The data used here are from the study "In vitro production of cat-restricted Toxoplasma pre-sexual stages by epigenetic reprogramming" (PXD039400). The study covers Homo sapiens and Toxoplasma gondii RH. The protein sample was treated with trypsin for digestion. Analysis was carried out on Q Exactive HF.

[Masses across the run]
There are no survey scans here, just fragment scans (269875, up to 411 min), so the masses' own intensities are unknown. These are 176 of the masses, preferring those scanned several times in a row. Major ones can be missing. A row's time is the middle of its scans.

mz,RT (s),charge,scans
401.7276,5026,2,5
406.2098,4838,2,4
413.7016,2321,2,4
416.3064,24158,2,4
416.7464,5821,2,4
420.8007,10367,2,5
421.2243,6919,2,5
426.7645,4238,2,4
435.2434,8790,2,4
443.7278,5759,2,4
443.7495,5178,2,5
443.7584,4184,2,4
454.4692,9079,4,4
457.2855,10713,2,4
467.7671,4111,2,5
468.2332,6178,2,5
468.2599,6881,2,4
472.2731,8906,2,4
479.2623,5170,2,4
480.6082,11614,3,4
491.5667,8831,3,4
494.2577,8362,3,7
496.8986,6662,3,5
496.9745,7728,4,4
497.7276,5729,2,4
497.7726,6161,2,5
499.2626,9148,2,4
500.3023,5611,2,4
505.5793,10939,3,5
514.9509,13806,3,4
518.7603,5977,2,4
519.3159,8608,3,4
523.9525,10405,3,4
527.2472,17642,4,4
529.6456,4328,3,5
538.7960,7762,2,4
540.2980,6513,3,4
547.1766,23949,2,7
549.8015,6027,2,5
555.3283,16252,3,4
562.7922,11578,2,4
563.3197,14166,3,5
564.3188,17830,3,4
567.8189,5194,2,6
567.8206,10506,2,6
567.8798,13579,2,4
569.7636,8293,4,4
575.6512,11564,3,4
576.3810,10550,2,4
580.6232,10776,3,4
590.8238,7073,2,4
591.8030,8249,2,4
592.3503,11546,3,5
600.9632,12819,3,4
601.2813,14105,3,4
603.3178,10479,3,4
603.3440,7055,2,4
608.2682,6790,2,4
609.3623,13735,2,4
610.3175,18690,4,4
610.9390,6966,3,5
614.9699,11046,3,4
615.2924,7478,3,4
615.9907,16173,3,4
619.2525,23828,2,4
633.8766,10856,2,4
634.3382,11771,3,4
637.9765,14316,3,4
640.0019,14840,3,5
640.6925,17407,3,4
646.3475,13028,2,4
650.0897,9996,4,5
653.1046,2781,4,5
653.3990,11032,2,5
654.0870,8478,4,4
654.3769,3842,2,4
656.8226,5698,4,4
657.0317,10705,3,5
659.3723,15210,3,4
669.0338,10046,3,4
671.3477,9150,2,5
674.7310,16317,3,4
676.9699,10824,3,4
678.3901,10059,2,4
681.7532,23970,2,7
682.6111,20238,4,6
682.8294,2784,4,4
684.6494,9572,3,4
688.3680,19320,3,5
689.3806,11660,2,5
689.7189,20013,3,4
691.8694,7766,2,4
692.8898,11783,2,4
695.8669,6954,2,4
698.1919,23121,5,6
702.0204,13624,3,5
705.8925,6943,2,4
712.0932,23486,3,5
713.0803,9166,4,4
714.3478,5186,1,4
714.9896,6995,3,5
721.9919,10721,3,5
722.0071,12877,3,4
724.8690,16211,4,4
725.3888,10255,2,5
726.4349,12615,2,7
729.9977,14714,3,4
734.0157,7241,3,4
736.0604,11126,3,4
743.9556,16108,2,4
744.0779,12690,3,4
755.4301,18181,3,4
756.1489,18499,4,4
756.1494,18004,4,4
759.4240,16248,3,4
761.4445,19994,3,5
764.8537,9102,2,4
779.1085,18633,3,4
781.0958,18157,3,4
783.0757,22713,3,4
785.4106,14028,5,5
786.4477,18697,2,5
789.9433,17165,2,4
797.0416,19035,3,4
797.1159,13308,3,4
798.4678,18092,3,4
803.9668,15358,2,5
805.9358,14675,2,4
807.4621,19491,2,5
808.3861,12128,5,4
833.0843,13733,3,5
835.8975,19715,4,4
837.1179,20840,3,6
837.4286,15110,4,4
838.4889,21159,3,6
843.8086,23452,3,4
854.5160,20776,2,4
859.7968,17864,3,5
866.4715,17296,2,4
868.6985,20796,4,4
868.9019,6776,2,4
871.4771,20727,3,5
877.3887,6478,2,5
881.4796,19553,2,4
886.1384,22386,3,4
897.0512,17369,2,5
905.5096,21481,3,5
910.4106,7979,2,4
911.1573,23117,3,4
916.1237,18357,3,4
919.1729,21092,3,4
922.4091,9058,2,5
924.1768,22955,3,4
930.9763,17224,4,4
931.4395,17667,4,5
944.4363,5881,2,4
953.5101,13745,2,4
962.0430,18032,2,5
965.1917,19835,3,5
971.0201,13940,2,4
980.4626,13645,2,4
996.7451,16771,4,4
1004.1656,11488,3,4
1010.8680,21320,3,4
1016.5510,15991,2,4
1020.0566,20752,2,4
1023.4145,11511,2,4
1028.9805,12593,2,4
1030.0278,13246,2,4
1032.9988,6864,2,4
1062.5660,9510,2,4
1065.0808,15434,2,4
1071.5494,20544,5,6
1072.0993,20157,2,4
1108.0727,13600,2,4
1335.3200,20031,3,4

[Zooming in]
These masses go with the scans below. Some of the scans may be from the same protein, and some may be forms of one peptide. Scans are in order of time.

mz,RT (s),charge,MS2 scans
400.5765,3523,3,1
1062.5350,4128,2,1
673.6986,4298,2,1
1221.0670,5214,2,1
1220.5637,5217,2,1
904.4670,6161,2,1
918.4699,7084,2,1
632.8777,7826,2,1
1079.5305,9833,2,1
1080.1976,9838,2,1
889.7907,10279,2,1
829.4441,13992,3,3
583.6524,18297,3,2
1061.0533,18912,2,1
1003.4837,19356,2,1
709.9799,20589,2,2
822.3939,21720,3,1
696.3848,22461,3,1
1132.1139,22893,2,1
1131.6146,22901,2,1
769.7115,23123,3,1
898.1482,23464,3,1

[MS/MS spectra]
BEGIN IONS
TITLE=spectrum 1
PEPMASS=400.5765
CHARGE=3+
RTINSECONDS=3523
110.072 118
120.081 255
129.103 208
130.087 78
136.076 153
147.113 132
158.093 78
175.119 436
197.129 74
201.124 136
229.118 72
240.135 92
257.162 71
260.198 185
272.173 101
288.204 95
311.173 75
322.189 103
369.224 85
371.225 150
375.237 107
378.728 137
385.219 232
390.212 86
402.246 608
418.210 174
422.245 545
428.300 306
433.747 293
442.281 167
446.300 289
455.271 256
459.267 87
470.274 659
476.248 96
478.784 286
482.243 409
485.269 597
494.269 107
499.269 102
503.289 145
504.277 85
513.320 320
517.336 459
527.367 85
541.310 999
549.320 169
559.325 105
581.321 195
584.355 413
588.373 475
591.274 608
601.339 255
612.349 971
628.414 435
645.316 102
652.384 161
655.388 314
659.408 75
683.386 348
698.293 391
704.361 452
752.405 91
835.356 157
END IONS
Assignment: LRAEAAAASVLK (0.99)
Protein: SPFH domain / Band 7 family domain-containing protein (BN1205_052940, B9QHD7, Toxoplasma gondii)
Ion assignments:
- y1-H2O+, 129.10
- y1-NH3+, 130.09
- y1+, 147.11
- y2+, 260.20
- a4+, 442.28
- y4+, 446.30
- b4+, 470.27
- y5+, 517.34
- b5+, 541.31
- a6+, 584.36
- y6+, 588.37
- b6+, 612.35
- a7+, 655.39
- y7+, 659.41
- b7+, 683.39

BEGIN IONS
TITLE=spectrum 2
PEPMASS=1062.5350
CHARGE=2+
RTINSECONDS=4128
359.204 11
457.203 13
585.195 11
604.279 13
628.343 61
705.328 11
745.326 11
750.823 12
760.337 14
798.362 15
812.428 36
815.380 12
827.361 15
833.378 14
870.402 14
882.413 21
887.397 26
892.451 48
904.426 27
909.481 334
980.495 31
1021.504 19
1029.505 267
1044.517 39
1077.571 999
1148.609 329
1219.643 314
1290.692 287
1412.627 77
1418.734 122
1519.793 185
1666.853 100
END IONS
Assignment: NVDGAFTQAAAPAPPSPATPSR as its M+1 isotope (0.99)
Protein: SPFH domain / Band 7 family domain-containing protein (BN1205_052940, B9QHD7, Toxoplasma gondii)
Ion assignments:
- y3+, 359.20
- b5+, 457.20
- b6+, 604.28
- y6+, 628.34
- b7+, 705.33
- y8+, 812.43
- b8-H2O+, 815.38
- b8+, 833.38
- b9-NH3+, 887.40
- y9-NH3+, 892.45
- b9+, 904.43
- y9+, 909.48
- y11+, 1077.57
- y12+, 1148.61
- y13+, 1219.64
- y14+, 1290.69
- y15+, 1418.73
- y16+, 1519.79
- y17+, 1666.85

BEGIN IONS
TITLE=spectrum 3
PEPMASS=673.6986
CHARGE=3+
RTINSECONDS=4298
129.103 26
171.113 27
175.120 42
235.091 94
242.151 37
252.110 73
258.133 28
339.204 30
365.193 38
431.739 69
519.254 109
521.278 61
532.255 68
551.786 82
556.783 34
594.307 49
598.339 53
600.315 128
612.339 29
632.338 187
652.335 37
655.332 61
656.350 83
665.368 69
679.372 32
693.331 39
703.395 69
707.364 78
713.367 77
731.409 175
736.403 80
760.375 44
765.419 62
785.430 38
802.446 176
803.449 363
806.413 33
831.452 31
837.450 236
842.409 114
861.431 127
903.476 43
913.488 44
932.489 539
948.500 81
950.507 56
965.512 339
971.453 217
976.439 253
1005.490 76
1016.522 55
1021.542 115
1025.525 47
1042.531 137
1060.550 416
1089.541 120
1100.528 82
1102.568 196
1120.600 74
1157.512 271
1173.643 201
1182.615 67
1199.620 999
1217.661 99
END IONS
Assignment: NHLGVVTVPHQTAYVVER (0.99)
Protein: SPFH domain / Band 7 family domain-containing protein (BN1205_052940, B9QHD7, Toxoplasma gondii)
Ion assignments:
- y1+, 175.12
- b2+, 252.11
- b3+, 365.19
- y9++, 551.79
- y10++, 600.32
- y5+, 665.37
- b7-H2O+, 703.40
- y6+, 736.40
- b8-NH3+, 803.45
- y7+, 837.45
- y8+, 965.51
- y9+, 1102.57
- y10+, 1199.62
Another precursor seems to contribute: GLAPAEISAVC[+57.0215]EK [z=2] - b2+ 171.11, b3+ 242.15, b4+ 339.20, y6+ 693.33, y7+ 806.41

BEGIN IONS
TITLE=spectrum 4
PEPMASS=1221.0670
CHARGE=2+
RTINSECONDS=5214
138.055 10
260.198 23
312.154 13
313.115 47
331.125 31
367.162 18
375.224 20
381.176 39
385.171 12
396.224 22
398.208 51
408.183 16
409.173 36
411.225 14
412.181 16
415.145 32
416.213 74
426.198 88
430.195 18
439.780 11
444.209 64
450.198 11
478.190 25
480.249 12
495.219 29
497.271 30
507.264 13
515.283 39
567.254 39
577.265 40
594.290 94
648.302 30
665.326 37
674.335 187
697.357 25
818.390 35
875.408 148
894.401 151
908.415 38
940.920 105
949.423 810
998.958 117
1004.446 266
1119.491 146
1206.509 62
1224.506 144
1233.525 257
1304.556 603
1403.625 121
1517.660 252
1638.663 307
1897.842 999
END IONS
Assignment: GGESIVPGPENVANDEGGSPSDDLK as its M+1 isotope (0.99)
Protein: cAMP-dependent protein kinase (TGRH88_084920, A0A7J6KIK4, Toxoplasma gondii)
Ion assignments:
- y2+, 260.20
- b4-H2O+, 313.12
- b4+, 331.13
- y3+, 375.22
- internal PGPE, 381.18
- internal PSDD, 415.15
- a5+, 416.21
- b5-H2O+, 426.20
- b5+, 444.21
- internal PGPEN, 495.22
- internal PGPENV, 594.29
- y6+, 674.34
- b8+, 697.36
- y8+, 818.39
- y9+, 875.41
- y19-NH3++, 940.92
- y19++, 949.42
- y20++, 998.96
- y10+, 1004.45
- y11+, 1119.49
- y12+, 1233.53
- y13+, 1304.56
- y14+, 1403.63
- y15+, 1517.66
- y19+, 1897.84

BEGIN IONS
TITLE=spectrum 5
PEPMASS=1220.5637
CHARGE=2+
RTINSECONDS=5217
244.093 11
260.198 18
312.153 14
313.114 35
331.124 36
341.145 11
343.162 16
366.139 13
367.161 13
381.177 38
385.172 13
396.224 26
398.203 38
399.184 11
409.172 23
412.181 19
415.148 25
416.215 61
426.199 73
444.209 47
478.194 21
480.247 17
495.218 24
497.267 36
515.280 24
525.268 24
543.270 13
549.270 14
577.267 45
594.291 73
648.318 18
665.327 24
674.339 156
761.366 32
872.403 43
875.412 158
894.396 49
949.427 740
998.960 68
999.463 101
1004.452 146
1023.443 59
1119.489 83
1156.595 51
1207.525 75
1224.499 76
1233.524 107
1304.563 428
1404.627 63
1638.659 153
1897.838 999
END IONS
Assignment: GGESIVPGPENVANDEGGSPSDDLK (0.99)
Protein: cAMP-dependent protein kinase (TGRH88_084920, A0A7J6KIK4, Toxoplasma gondii)
Ion assignments:
- b3+, 244.09
- y2+, 260.20
- b4-H2O+, 313.11
- b4+, 331.12
- internal PEN, 341.15
- internal ENV, 343.16
- internal PGPE, 381.18
- internal PSDD, 415.15
- a5+, 416.22
- b5-H2O+, 426.20
- b5+, 444.21
- internal PGPEN, 495.22
- a6+, 515.28
- b6-H2O+, 525.27
- b6+, 543.27
- internal PGPENV, 594.29
- y6+, 674.34
- y7+, 761.37
- y9+, 875.41
- y19++, 949.43
- y20++, 998.96
- y20++ isotope, 999.46
- y10+, 1004.45
- y11+, 1119.49
- y12+, 1233.52
- y13+, 1304.56
- y19+, 1897.84

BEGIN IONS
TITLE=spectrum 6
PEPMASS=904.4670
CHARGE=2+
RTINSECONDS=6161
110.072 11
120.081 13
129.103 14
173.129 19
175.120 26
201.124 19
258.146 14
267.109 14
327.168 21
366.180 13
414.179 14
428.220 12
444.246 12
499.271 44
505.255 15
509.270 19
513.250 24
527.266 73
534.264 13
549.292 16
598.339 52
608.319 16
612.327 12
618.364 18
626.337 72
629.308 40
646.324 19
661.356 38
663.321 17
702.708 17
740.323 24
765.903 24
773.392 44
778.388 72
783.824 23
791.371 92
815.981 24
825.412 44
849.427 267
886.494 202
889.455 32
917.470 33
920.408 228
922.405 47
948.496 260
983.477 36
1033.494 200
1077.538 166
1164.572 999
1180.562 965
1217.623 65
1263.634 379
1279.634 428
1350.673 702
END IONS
Assignment: TVGSLSVSEVAC[+57.0215]TQTLR (0.99)
Protein: Putative transmembrane protein (BN1205_009940, B9QI43, Toxoplasma gondii)
Ion assignments:
- a2+, 173.13
- y1+, 175.12
- b2+, 201.12
- b3+, 258.15
- b4-H2O+, 327.17
- internal TQTL, 444.25
- y5+, 618.36
- y6+, 778.39
- y7+, 849.43
- y8+, 948.50
- y9+, 1077.54
- y10+, 1164.57
- y11+, 1263.63
- y12+, 1350.67

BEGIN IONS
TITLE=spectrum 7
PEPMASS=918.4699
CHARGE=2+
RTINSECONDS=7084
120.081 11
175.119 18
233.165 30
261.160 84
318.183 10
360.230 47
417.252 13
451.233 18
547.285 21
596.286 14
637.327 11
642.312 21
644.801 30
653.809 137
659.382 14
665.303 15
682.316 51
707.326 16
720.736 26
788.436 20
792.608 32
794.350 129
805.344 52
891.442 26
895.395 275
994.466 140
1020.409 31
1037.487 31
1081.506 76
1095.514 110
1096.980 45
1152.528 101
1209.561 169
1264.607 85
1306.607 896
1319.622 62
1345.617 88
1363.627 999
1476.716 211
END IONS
Assignment: LFVLGPGGTVTSC[+57.0215]STPSR (0.99)
Protein: Exportin-T (BN1205_031050, A0A0F7V3S1, Toxoplasma gondii)
Ion assignments:
- immonium F, 120.08
- y1+, 175.12
- a2+, 233.17
- b2+, 261.16
- b3+, 360.23
- internal FVLG, 417.25
- y5+, 547.29
- y13-H2O++, 644.80
- y13++, 653.81
- y14++, 682.32
- y7+, 794.35
- y8+, 895.40
- y9+, 994.47
- y10+, 1095.51
- y11+, 1152.53
- y12+, 1209.56
- y13+, 1306.61
- y14-H2O+, 1345.62
- y14+, 1363.63
- y15+, 1476.72

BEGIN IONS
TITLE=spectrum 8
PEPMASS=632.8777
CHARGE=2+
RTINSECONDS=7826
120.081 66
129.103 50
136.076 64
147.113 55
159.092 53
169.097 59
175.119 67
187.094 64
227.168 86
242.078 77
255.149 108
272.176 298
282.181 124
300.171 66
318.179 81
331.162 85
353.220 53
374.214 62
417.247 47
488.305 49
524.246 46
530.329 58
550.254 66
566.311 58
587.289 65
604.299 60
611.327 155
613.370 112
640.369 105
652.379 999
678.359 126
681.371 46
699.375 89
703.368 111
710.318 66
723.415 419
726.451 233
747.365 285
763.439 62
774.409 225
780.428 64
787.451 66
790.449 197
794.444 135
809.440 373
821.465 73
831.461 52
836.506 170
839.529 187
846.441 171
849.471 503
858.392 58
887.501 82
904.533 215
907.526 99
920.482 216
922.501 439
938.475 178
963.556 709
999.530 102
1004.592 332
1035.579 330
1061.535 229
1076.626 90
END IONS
Assignment: FLPALAPPPSVR (0.99)
Protein: Exportin-T (BN1205_031050, A0A0F7V3S1, Toxoplasma gondii)
Ion assignments:
- immonium F, 120.08
- y1+, 175.12
- internal LPA, 282.18
- y6-NH3++, 318.18
- internal PALA, 353.22
- b6+, 613.37
- y6+, 652.38
- y7+, 723.42
- y8+, 836.51
- b9+, 904.53
- y9+, 907.53
- y10+, 1004.59

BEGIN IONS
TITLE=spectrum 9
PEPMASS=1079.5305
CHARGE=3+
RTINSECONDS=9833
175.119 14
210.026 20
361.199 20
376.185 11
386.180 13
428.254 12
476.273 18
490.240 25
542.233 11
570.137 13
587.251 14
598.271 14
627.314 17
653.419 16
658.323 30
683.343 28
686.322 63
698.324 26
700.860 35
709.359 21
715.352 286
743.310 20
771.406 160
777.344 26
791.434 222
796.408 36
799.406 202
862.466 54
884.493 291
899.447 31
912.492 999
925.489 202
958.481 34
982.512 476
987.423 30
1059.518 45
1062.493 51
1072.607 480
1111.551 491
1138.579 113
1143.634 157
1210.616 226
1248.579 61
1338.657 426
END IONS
Assignment: RGGDSNVLLPEAEGGSTQEGAVEGPLPQEWR as its M+1 isotope (0.98)
Protein: cAMP-dependent protein kinase (TGRH88_084920, A0A7J6KIK4, Toxoplasma gondii)
Ion assignments:
- y1+, 175.12
- y2+, 361.20
- b4+, 386.18
- y3+, 490.24
- b6+, 587.25
- a7+, 658.32
- b7+, 686.32
- y5-NH3+, 698.32
- y5+, 715.35
- a8+, 771.41
- b8+, 799.41
- a9+, 884.49
- b9+, 912.49
- y7+, 925.49
- y8+, 982.51
- y9+, 1111.55
- b11+, 1138.58
- y10+, 1210.62
- b13+, 1338.66

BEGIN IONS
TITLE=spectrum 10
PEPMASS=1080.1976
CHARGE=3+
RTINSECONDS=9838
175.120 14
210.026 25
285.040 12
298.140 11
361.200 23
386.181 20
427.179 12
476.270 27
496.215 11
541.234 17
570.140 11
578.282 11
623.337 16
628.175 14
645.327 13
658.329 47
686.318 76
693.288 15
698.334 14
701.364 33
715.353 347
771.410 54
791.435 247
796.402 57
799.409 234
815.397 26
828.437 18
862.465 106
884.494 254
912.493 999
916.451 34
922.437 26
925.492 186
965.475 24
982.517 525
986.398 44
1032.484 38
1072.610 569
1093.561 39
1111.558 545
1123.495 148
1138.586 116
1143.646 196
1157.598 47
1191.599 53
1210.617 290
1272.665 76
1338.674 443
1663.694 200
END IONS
Assignment: RGGDSNVLLPEAEGGSTQEGAVEGPLPQEWR as its M+3 isotope (0.98)
Protein: cAMP-dependent protein kinase (TGRH88_084920, A0A7J6KIK4, Toxoplasma gondii)
Ion assignments:
- y1+, 175.12
- internal PEA, 298.14
- y2+, 361.20
- b4+, 386.18
- a7+, 658.33
- b7+, 686.32
- y5+, 715.35
- a8+, 771.41
- b8+, 799.41
- y6+, 828.44
- a9+, 884.49
- b9+, 912.49
- y7+, 925.49
- y8-NH3+, 965.48
- y8+, 982.52
- y9-H2O+, 1093.56
- y9+, 1111.56
- b11+, 1138.59
- b12-H2O+, 1191.60
- y10+, 1210.62
- b13+, 1338.67

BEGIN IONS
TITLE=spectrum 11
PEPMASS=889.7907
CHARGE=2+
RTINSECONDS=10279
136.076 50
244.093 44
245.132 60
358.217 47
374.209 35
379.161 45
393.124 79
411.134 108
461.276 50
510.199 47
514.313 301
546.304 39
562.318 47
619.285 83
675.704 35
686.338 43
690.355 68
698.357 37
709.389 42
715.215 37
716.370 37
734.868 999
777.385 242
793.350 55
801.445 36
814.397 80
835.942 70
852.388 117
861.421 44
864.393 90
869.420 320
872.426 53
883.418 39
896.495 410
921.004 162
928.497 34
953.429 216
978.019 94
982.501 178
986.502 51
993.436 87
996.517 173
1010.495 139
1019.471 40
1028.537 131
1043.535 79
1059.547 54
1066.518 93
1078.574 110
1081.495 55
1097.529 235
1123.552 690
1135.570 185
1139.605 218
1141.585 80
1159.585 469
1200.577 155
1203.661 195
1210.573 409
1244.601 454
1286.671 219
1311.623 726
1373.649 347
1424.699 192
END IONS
Assignment: unknown
Seems to contain ions of: DAGYEFDIC[+57.0215]FTSVQK [z=2] - b3+ 244.09, y5+ 562.32, y6+ 709.39, y7+ 869.42, y8+ 982.50, y9+ 1097.53, y10+ 1244.60, y11+ 1373.65

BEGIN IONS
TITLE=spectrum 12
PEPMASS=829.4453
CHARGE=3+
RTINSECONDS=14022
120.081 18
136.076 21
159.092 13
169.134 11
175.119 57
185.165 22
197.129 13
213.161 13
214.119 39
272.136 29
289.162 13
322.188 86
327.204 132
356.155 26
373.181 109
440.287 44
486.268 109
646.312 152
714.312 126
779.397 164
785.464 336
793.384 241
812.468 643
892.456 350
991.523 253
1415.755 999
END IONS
Assignment: no confident match

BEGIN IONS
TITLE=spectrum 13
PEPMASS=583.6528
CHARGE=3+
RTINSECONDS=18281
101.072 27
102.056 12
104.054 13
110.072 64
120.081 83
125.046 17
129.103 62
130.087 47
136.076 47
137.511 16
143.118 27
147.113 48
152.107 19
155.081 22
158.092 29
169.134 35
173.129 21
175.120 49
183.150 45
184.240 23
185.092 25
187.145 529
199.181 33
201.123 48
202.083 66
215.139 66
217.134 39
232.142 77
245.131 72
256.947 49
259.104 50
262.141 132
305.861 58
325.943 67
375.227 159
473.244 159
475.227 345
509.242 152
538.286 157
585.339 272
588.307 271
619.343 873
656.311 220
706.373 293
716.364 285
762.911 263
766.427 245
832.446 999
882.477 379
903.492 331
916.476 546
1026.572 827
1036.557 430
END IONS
Assignment: TLNSGLHFLFPFIDK (0.99)
Protein: SPFH domain / Band 7 family domain-containing protein (BN1205_052940, B9QHD7, Toxoplasma gondii)
Ion assignments:
- immonium H, 110.07
- immonium F, 120.08
- y1-H2O+, 129.10
- y1-NH3+, 130.09
- y1+, 147.11
- a2+, 187.15
- b2+, 215.14
- internal NSG, 259.10
- y2+, 262.14
- y3+, 375.23
- b5+, 473.24
- y5+, 619.34
- y6+, 766.43
- y8+, 1026.57

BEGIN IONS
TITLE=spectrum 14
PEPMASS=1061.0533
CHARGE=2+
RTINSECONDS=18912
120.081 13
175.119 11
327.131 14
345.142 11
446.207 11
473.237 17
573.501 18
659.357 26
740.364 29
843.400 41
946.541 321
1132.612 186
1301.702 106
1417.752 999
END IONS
Assignment: LVQTDFPSTWPTAFLELR (0.60)
Protein: Exportin-T (BN1205_031050, A0A0F7V3S1, Toxoplasma gondii), if the peptide is right
Ion assignments:
- immonium F, 120.08
- y1+, 175.12
- internal QTD-H2O, 327.13
- internal QTD, 345.14
- y8+, 946.54
- y9+, 1132.61
- y12+, 1417.75

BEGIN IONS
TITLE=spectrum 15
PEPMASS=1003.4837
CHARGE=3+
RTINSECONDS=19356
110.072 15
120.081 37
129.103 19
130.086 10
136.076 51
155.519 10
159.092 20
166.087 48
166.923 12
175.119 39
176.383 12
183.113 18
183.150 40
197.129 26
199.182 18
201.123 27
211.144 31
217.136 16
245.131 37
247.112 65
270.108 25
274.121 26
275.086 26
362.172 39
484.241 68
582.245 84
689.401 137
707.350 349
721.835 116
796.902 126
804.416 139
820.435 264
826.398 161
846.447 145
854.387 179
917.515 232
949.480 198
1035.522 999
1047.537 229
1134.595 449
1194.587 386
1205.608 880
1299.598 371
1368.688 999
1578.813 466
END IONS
Assignment: IC[+57.0215]NAYDASYGVTNPIYAVSQLAQTTMR as its M+1 isotope (0.80) / IC[+57.0215]NAYDASYGVTN[+0.9840]PIYAVSQLAQTTMR (0.05) / IC[+57.0215]N[+0.9840]AYDASYGVTNPIYAVSQLAQTTMR (0.05)
A deamidated peptide is hard to tell from a heavier isotope of the unmodified one.
Protein: SPFH domain / Band 7 family domain-containing protein (BN1205_052940, B9QHD7, Toxoplasma gondii)
Ion assignments (top candidate):
- immonium Y, 136.08
- y1+, 175.12
- internal VT-H2O, 183.11
- internal PI-CO, 183.15
- internal VT, 201.12
- internal PI, 211.14
- b2+, 274.12
- y6+, 707.35
- y7+, 820.44
- y9+, 1035.52
- y10+, 1134.60
- y11+, 1205.61
- y12+, 1368.69
- y14+, 1578.81

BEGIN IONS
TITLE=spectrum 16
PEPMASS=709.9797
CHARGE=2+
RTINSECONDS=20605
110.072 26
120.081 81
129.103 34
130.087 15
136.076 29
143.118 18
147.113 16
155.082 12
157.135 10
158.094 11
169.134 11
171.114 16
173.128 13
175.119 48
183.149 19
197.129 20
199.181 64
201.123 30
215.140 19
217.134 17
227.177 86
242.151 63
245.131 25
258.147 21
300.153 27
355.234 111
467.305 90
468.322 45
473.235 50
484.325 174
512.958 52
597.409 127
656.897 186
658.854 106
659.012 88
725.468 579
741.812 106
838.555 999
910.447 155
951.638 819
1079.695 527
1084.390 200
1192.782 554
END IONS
Assignment: LLLQLLQLPVIR (0.99)
Protein: Exportin-T (BN1205_031050, A0A0F7V3S1, Toxoplasma gondii)
Ion assignments:
- y1-NH3+, 158.09
- internal PV-CO, 169.13
- y1+, 175.12
- internal PV, 197.13
- a2+, 199.18
- b2+, 227.18
- internal LQ, 242.15
- internal LLQ, 355.23
- y4-NH3+, 467.31
- b4+, 468.32
- y4+, 484.33
- y5+, 597.41
- y6+, 725.47
- y7+, 838.56
- y8+, 951.64
- y9+, 1079.70
- y10+, 1192.78

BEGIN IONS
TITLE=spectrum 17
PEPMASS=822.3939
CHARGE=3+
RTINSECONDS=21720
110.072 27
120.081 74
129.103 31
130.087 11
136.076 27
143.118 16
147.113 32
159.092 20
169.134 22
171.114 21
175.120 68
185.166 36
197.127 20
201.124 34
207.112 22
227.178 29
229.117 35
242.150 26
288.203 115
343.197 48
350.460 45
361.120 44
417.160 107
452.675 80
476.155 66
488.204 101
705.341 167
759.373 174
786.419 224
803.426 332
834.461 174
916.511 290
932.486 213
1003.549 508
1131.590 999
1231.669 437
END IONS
Assignment: C[+57.0215]AEDASQAAAM[+15.9949]LVQSLVETADLR (0.90)
Protein: Exportin-T (BN1205_031050, A0A0F7V3S1, Toxoplasma gondii)
Ion assignments:
- y1+, 175.12
- internal SL, 201.12
- internal VE, 229.12
- y2+, 288.20
- b3+, 361.12
- internal ETAD, 417.16
- y7+, 803.43
- y8+, 916.51
- y9+, 1003.55
- y10+, 1131.59

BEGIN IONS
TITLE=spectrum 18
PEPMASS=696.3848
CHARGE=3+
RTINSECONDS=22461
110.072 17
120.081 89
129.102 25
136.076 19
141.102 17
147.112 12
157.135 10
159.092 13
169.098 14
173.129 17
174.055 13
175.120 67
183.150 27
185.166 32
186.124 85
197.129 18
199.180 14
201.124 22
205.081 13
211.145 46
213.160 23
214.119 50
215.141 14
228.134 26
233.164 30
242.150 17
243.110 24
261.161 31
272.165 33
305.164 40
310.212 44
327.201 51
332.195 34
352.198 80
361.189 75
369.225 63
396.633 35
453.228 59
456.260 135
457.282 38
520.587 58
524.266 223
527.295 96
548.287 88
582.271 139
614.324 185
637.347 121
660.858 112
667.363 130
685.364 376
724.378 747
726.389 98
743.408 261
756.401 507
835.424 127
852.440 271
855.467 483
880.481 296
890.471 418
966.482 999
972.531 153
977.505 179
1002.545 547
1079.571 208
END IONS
Assignment: NVFLAGLQELFVAASASPPR (0.99)
Protein: Exportin-T (BN1205_031050, A0A0F7V3S1, Toxoplasma gondii)
Ion assignments:
- immonium F, 120.08
- y1+, 175.12
- a2+, 186.12
- b2+, 214.12
- internal FL-CO, 233.16
- internal LQ, 242.15
- internal FL, 261.16
- internal FLA, 332.20
- y3-NH3+, 352.20
- b3+, 361.19
- y3+, 369.23
- y4+, 456.26
- y5+, 527.30
- y6+, 614.32
- y7+, 685.36
- y14++, 743.41
- y8+, 756.40
- y9+, 855.47
- y10+, 1002.55

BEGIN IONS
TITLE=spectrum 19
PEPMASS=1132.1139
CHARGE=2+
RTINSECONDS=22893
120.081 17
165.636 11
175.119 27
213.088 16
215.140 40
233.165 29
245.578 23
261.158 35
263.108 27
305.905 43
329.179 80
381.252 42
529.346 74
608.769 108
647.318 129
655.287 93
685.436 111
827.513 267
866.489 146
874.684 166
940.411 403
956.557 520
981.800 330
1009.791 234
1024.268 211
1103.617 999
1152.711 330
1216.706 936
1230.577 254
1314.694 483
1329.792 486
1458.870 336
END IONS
Assignment: LFSVDDQQLLFEAAGVLLGAR as its M+1 isotope (0.90)
Protein: Exportin-T (BN1205_031050, A0A0F7V3S1, Toxoplasma gondii)
Ion assignments:
- immonium F, 120.08
- y1+, 175.12
- a2+, 233.17
- b2+, 261.16
- y5+, 529.35
- y7+, 685.44
- y9+, 827.51
- y10+, 956.56
- y11+, 1103.62
- y12+, 1216.71
- y13+, 1329.79

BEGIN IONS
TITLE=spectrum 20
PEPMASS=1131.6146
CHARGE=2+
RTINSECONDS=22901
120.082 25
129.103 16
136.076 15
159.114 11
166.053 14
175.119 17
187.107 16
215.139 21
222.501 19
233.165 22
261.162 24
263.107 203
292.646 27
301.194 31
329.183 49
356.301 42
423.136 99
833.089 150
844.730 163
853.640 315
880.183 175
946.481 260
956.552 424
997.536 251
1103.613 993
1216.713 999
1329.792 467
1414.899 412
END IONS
Assignment: LFSVDDQQLLFEAAGVLLGAR (0.90)
Protein: Exportin-T (BN1205_031050, A0A0F7V3S1, Toxoplasma gondii)
Ion assignments:
- immonium F, 120.08
- internal SV-CO, 159.11
- y1+, 175.12
- internal SV, 187.11
- a2+, 233.17
- b2+, 261.16
- y10+, 956.55
- y11+, 1103.61
- y12+, 1216.71
- y13+, 1329.79

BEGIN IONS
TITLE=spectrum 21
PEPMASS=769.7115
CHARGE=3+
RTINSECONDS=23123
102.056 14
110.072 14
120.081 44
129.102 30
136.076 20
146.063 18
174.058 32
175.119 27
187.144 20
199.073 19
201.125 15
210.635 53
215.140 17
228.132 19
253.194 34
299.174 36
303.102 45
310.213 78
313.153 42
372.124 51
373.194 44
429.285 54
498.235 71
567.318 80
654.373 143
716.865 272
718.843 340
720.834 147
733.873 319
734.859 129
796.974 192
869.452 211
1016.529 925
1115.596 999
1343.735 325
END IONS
Assignment: [+42.0106]-MESFEEAVQVVFSQSAHALR (0.90)
Protein: Exportin-T (BN1205_031050, A0A0F7V3S1, Toxoplasma gondii)
Ion assignments:
- immonium E, 102.06
- immonium H, 110.07
- immonium F, 120.08
- a1+, 146.06
- b1+, 174.06
- y1+, 175.12
- internal VQ, 228.13
- internal AVQ, 299.17
- b2+, 303.10
- b3-H2O+, 372.12
- y6+, 654.37
- y8+, 869.45
- y9+, 1016.53
- y10+, 1115.60

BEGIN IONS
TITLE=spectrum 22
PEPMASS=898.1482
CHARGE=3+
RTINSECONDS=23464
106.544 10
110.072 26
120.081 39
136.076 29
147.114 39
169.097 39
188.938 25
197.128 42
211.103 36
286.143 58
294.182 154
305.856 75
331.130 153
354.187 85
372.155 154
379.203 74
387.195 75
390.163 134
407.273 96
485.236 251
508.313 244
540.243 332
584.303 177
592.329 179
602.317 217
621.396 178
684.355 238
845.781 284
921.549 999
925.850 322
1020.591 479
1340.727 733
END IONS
Assignment: SSNTLVVPANAADITSMVTQALTIFK (0.90)
Protein: SPFH domain / Band 7 family domain-containing protein (BN1205_052940, B9QHD7, Toxoplasma gondii)
Ion assignments:
- immonium F, 120.08
- y1+, 147.11
- internal PA, 169.10
- internal VP, 197.13
- y2+, 294.18
- b4-H2O+, 372.16
- b4+, 390.16
- y3+, 407.27
- b5-H2O+, 485.24
- y4+, 508.31
- internal PANAAD, 540.24
- b6-H2O+, 584.30
- b6+, 602.32
- y5+, 621.40
- b7-NH3+, 684.36
- y8+, 921.55
- y9+, 1020.59

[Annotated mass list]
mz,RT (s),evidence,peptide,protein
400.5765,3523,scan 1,LRAEAAAASVLK,SPFH domain / Band 7 family domain-containing protein (B9QHD7)
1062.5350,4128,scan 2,NVDGAFTQAAAPAPPSPATPSR as its M+1 isotope,SPFH domain / Band 7 family domain-containing protein (B9QHD7)
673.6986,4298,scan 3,NHLGVVTVPHQTAYVVER,SPFH domain / Band 7 family domain-containing protein (B9QHD7)
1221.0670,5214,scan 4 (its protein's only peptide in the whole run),GGESIVPGPENVANDEGGSPSDDLK as its M+1 isotope,cAMP-dependent protein kinase (A0A7J6KIK4) (rests on one peptide)
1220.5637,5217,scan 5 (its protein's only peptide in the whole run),GGESIVPGPENVANDEGGSPSDDLK,cAMP-dependent protein kinase (A0A7J6KIK4) (rests on one peptide)
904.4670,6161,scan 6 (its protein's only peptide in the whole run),TVGSLSVSEVAC[+57.0215]TQTLR,Putative transmembrane protein (B9QI43) (rests on one peptide)
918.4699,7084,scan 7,LFVLGPGGTVTSC[+57.0215]STPSR,Exportin-T (A0A0F7V3S1)
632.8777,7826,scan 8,FLPALAPPPSVR,Exportin-T (A0A0F7V3S1)
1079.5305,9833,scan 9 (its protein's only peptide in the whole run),RGGDSNVLLPEAEGGSTQEGAVEGPLPQEWR as its M+1 isotope,cAMP-dependent protein kinase (A0A7J6KIK4) (rests on one peptide)
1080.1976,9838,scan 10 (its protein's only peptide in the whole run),RGGDSNVLLPEAEGGSTQEGAVEGPLPQEWR as its M+3 isotope,cAMP-dependent protein kinase (A0A7J6KIK4) (rests on one peptide)
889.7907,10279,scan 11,unknown,-
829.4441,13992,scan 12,unknown,-
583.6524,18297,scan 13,TLNSGLHFLFPFIDK,SPFH domain / Band 7 family domain-containing protein (B9QHD7)
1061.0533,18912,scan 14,LVQTDFPSTWPTAFLELR (uncertain),"Exportin-T (A0A0F7V3S1), if the peptide is right"
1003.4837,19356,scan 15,IC[+57.0215]NAYDASYGVTNPIYAVSQLAQTTMR as its M+1 isotope (uncertain),SPFH domain / Band 7 family domain-containing protein (B9QHD7)
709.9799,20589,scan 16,LLLQLLQLPVIR,Exportin-T (A0A0F7V3S1)
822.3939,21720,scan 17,C[+57.0215]AEDASQAAAM[+15.9949]LVQSLVETADLR,Exportin-T (A0A0F7V3S1)
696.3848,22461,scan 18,NVFLAGLQELFVAASASPPR,Exportin-T (A0A0F7V3S1)
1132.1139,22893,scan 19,LFSVDDQQLLFEAAGVLLGAR as its M+1 isotope,Exportin-T (A0A0F7V3S1)
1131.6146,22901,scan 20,LFSVDDQQLLFEAAGVLLGAR,Exportin-T (A0A0F7V3S1)
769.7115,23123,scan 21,[+42.0106]-MESFEEAVQVVFSQSAHALR,Exportin-T (A0A0F7V3S1)
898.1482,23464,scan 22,SSNTLVVPANAADITSMVTQALTIFK,SPFH domain / Band 7 family domain-containing protein (B9QHD7)

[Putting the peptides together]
- Scans 1, 2, 3, 13, 15 and 22: 6 peptides of SPFH domain / Band 7 family domain-containing protein (BN1205_052940, B9QHD7, Toxoplasma gondii). These scans cover residues 145-162, 169-183, 220-246, 349-360 and 392-439 of its 440 residues.
- Scans 4, 5, 9 and 10: 2 peptides of cAMP-dependent protein kinase (TGRH88_084920, A0A7J6KIK4, Toxoplasma gondii). These scans cover residues 27-57 and 83-107 of its 559 residues.
- Scans 7, 8, 16, 17, 18, 19, 20 and 21: 7 peptides of Exportin-T (BN1205_031050, A0A0F7V3S1, Toxoplasma gondii). These scans cover residues 1-20, 264-275, 708-719, 840-860, 1247-1266, 1405-1422 and 1476-1498 of its 1515 residues. Scan 14 may belong here too.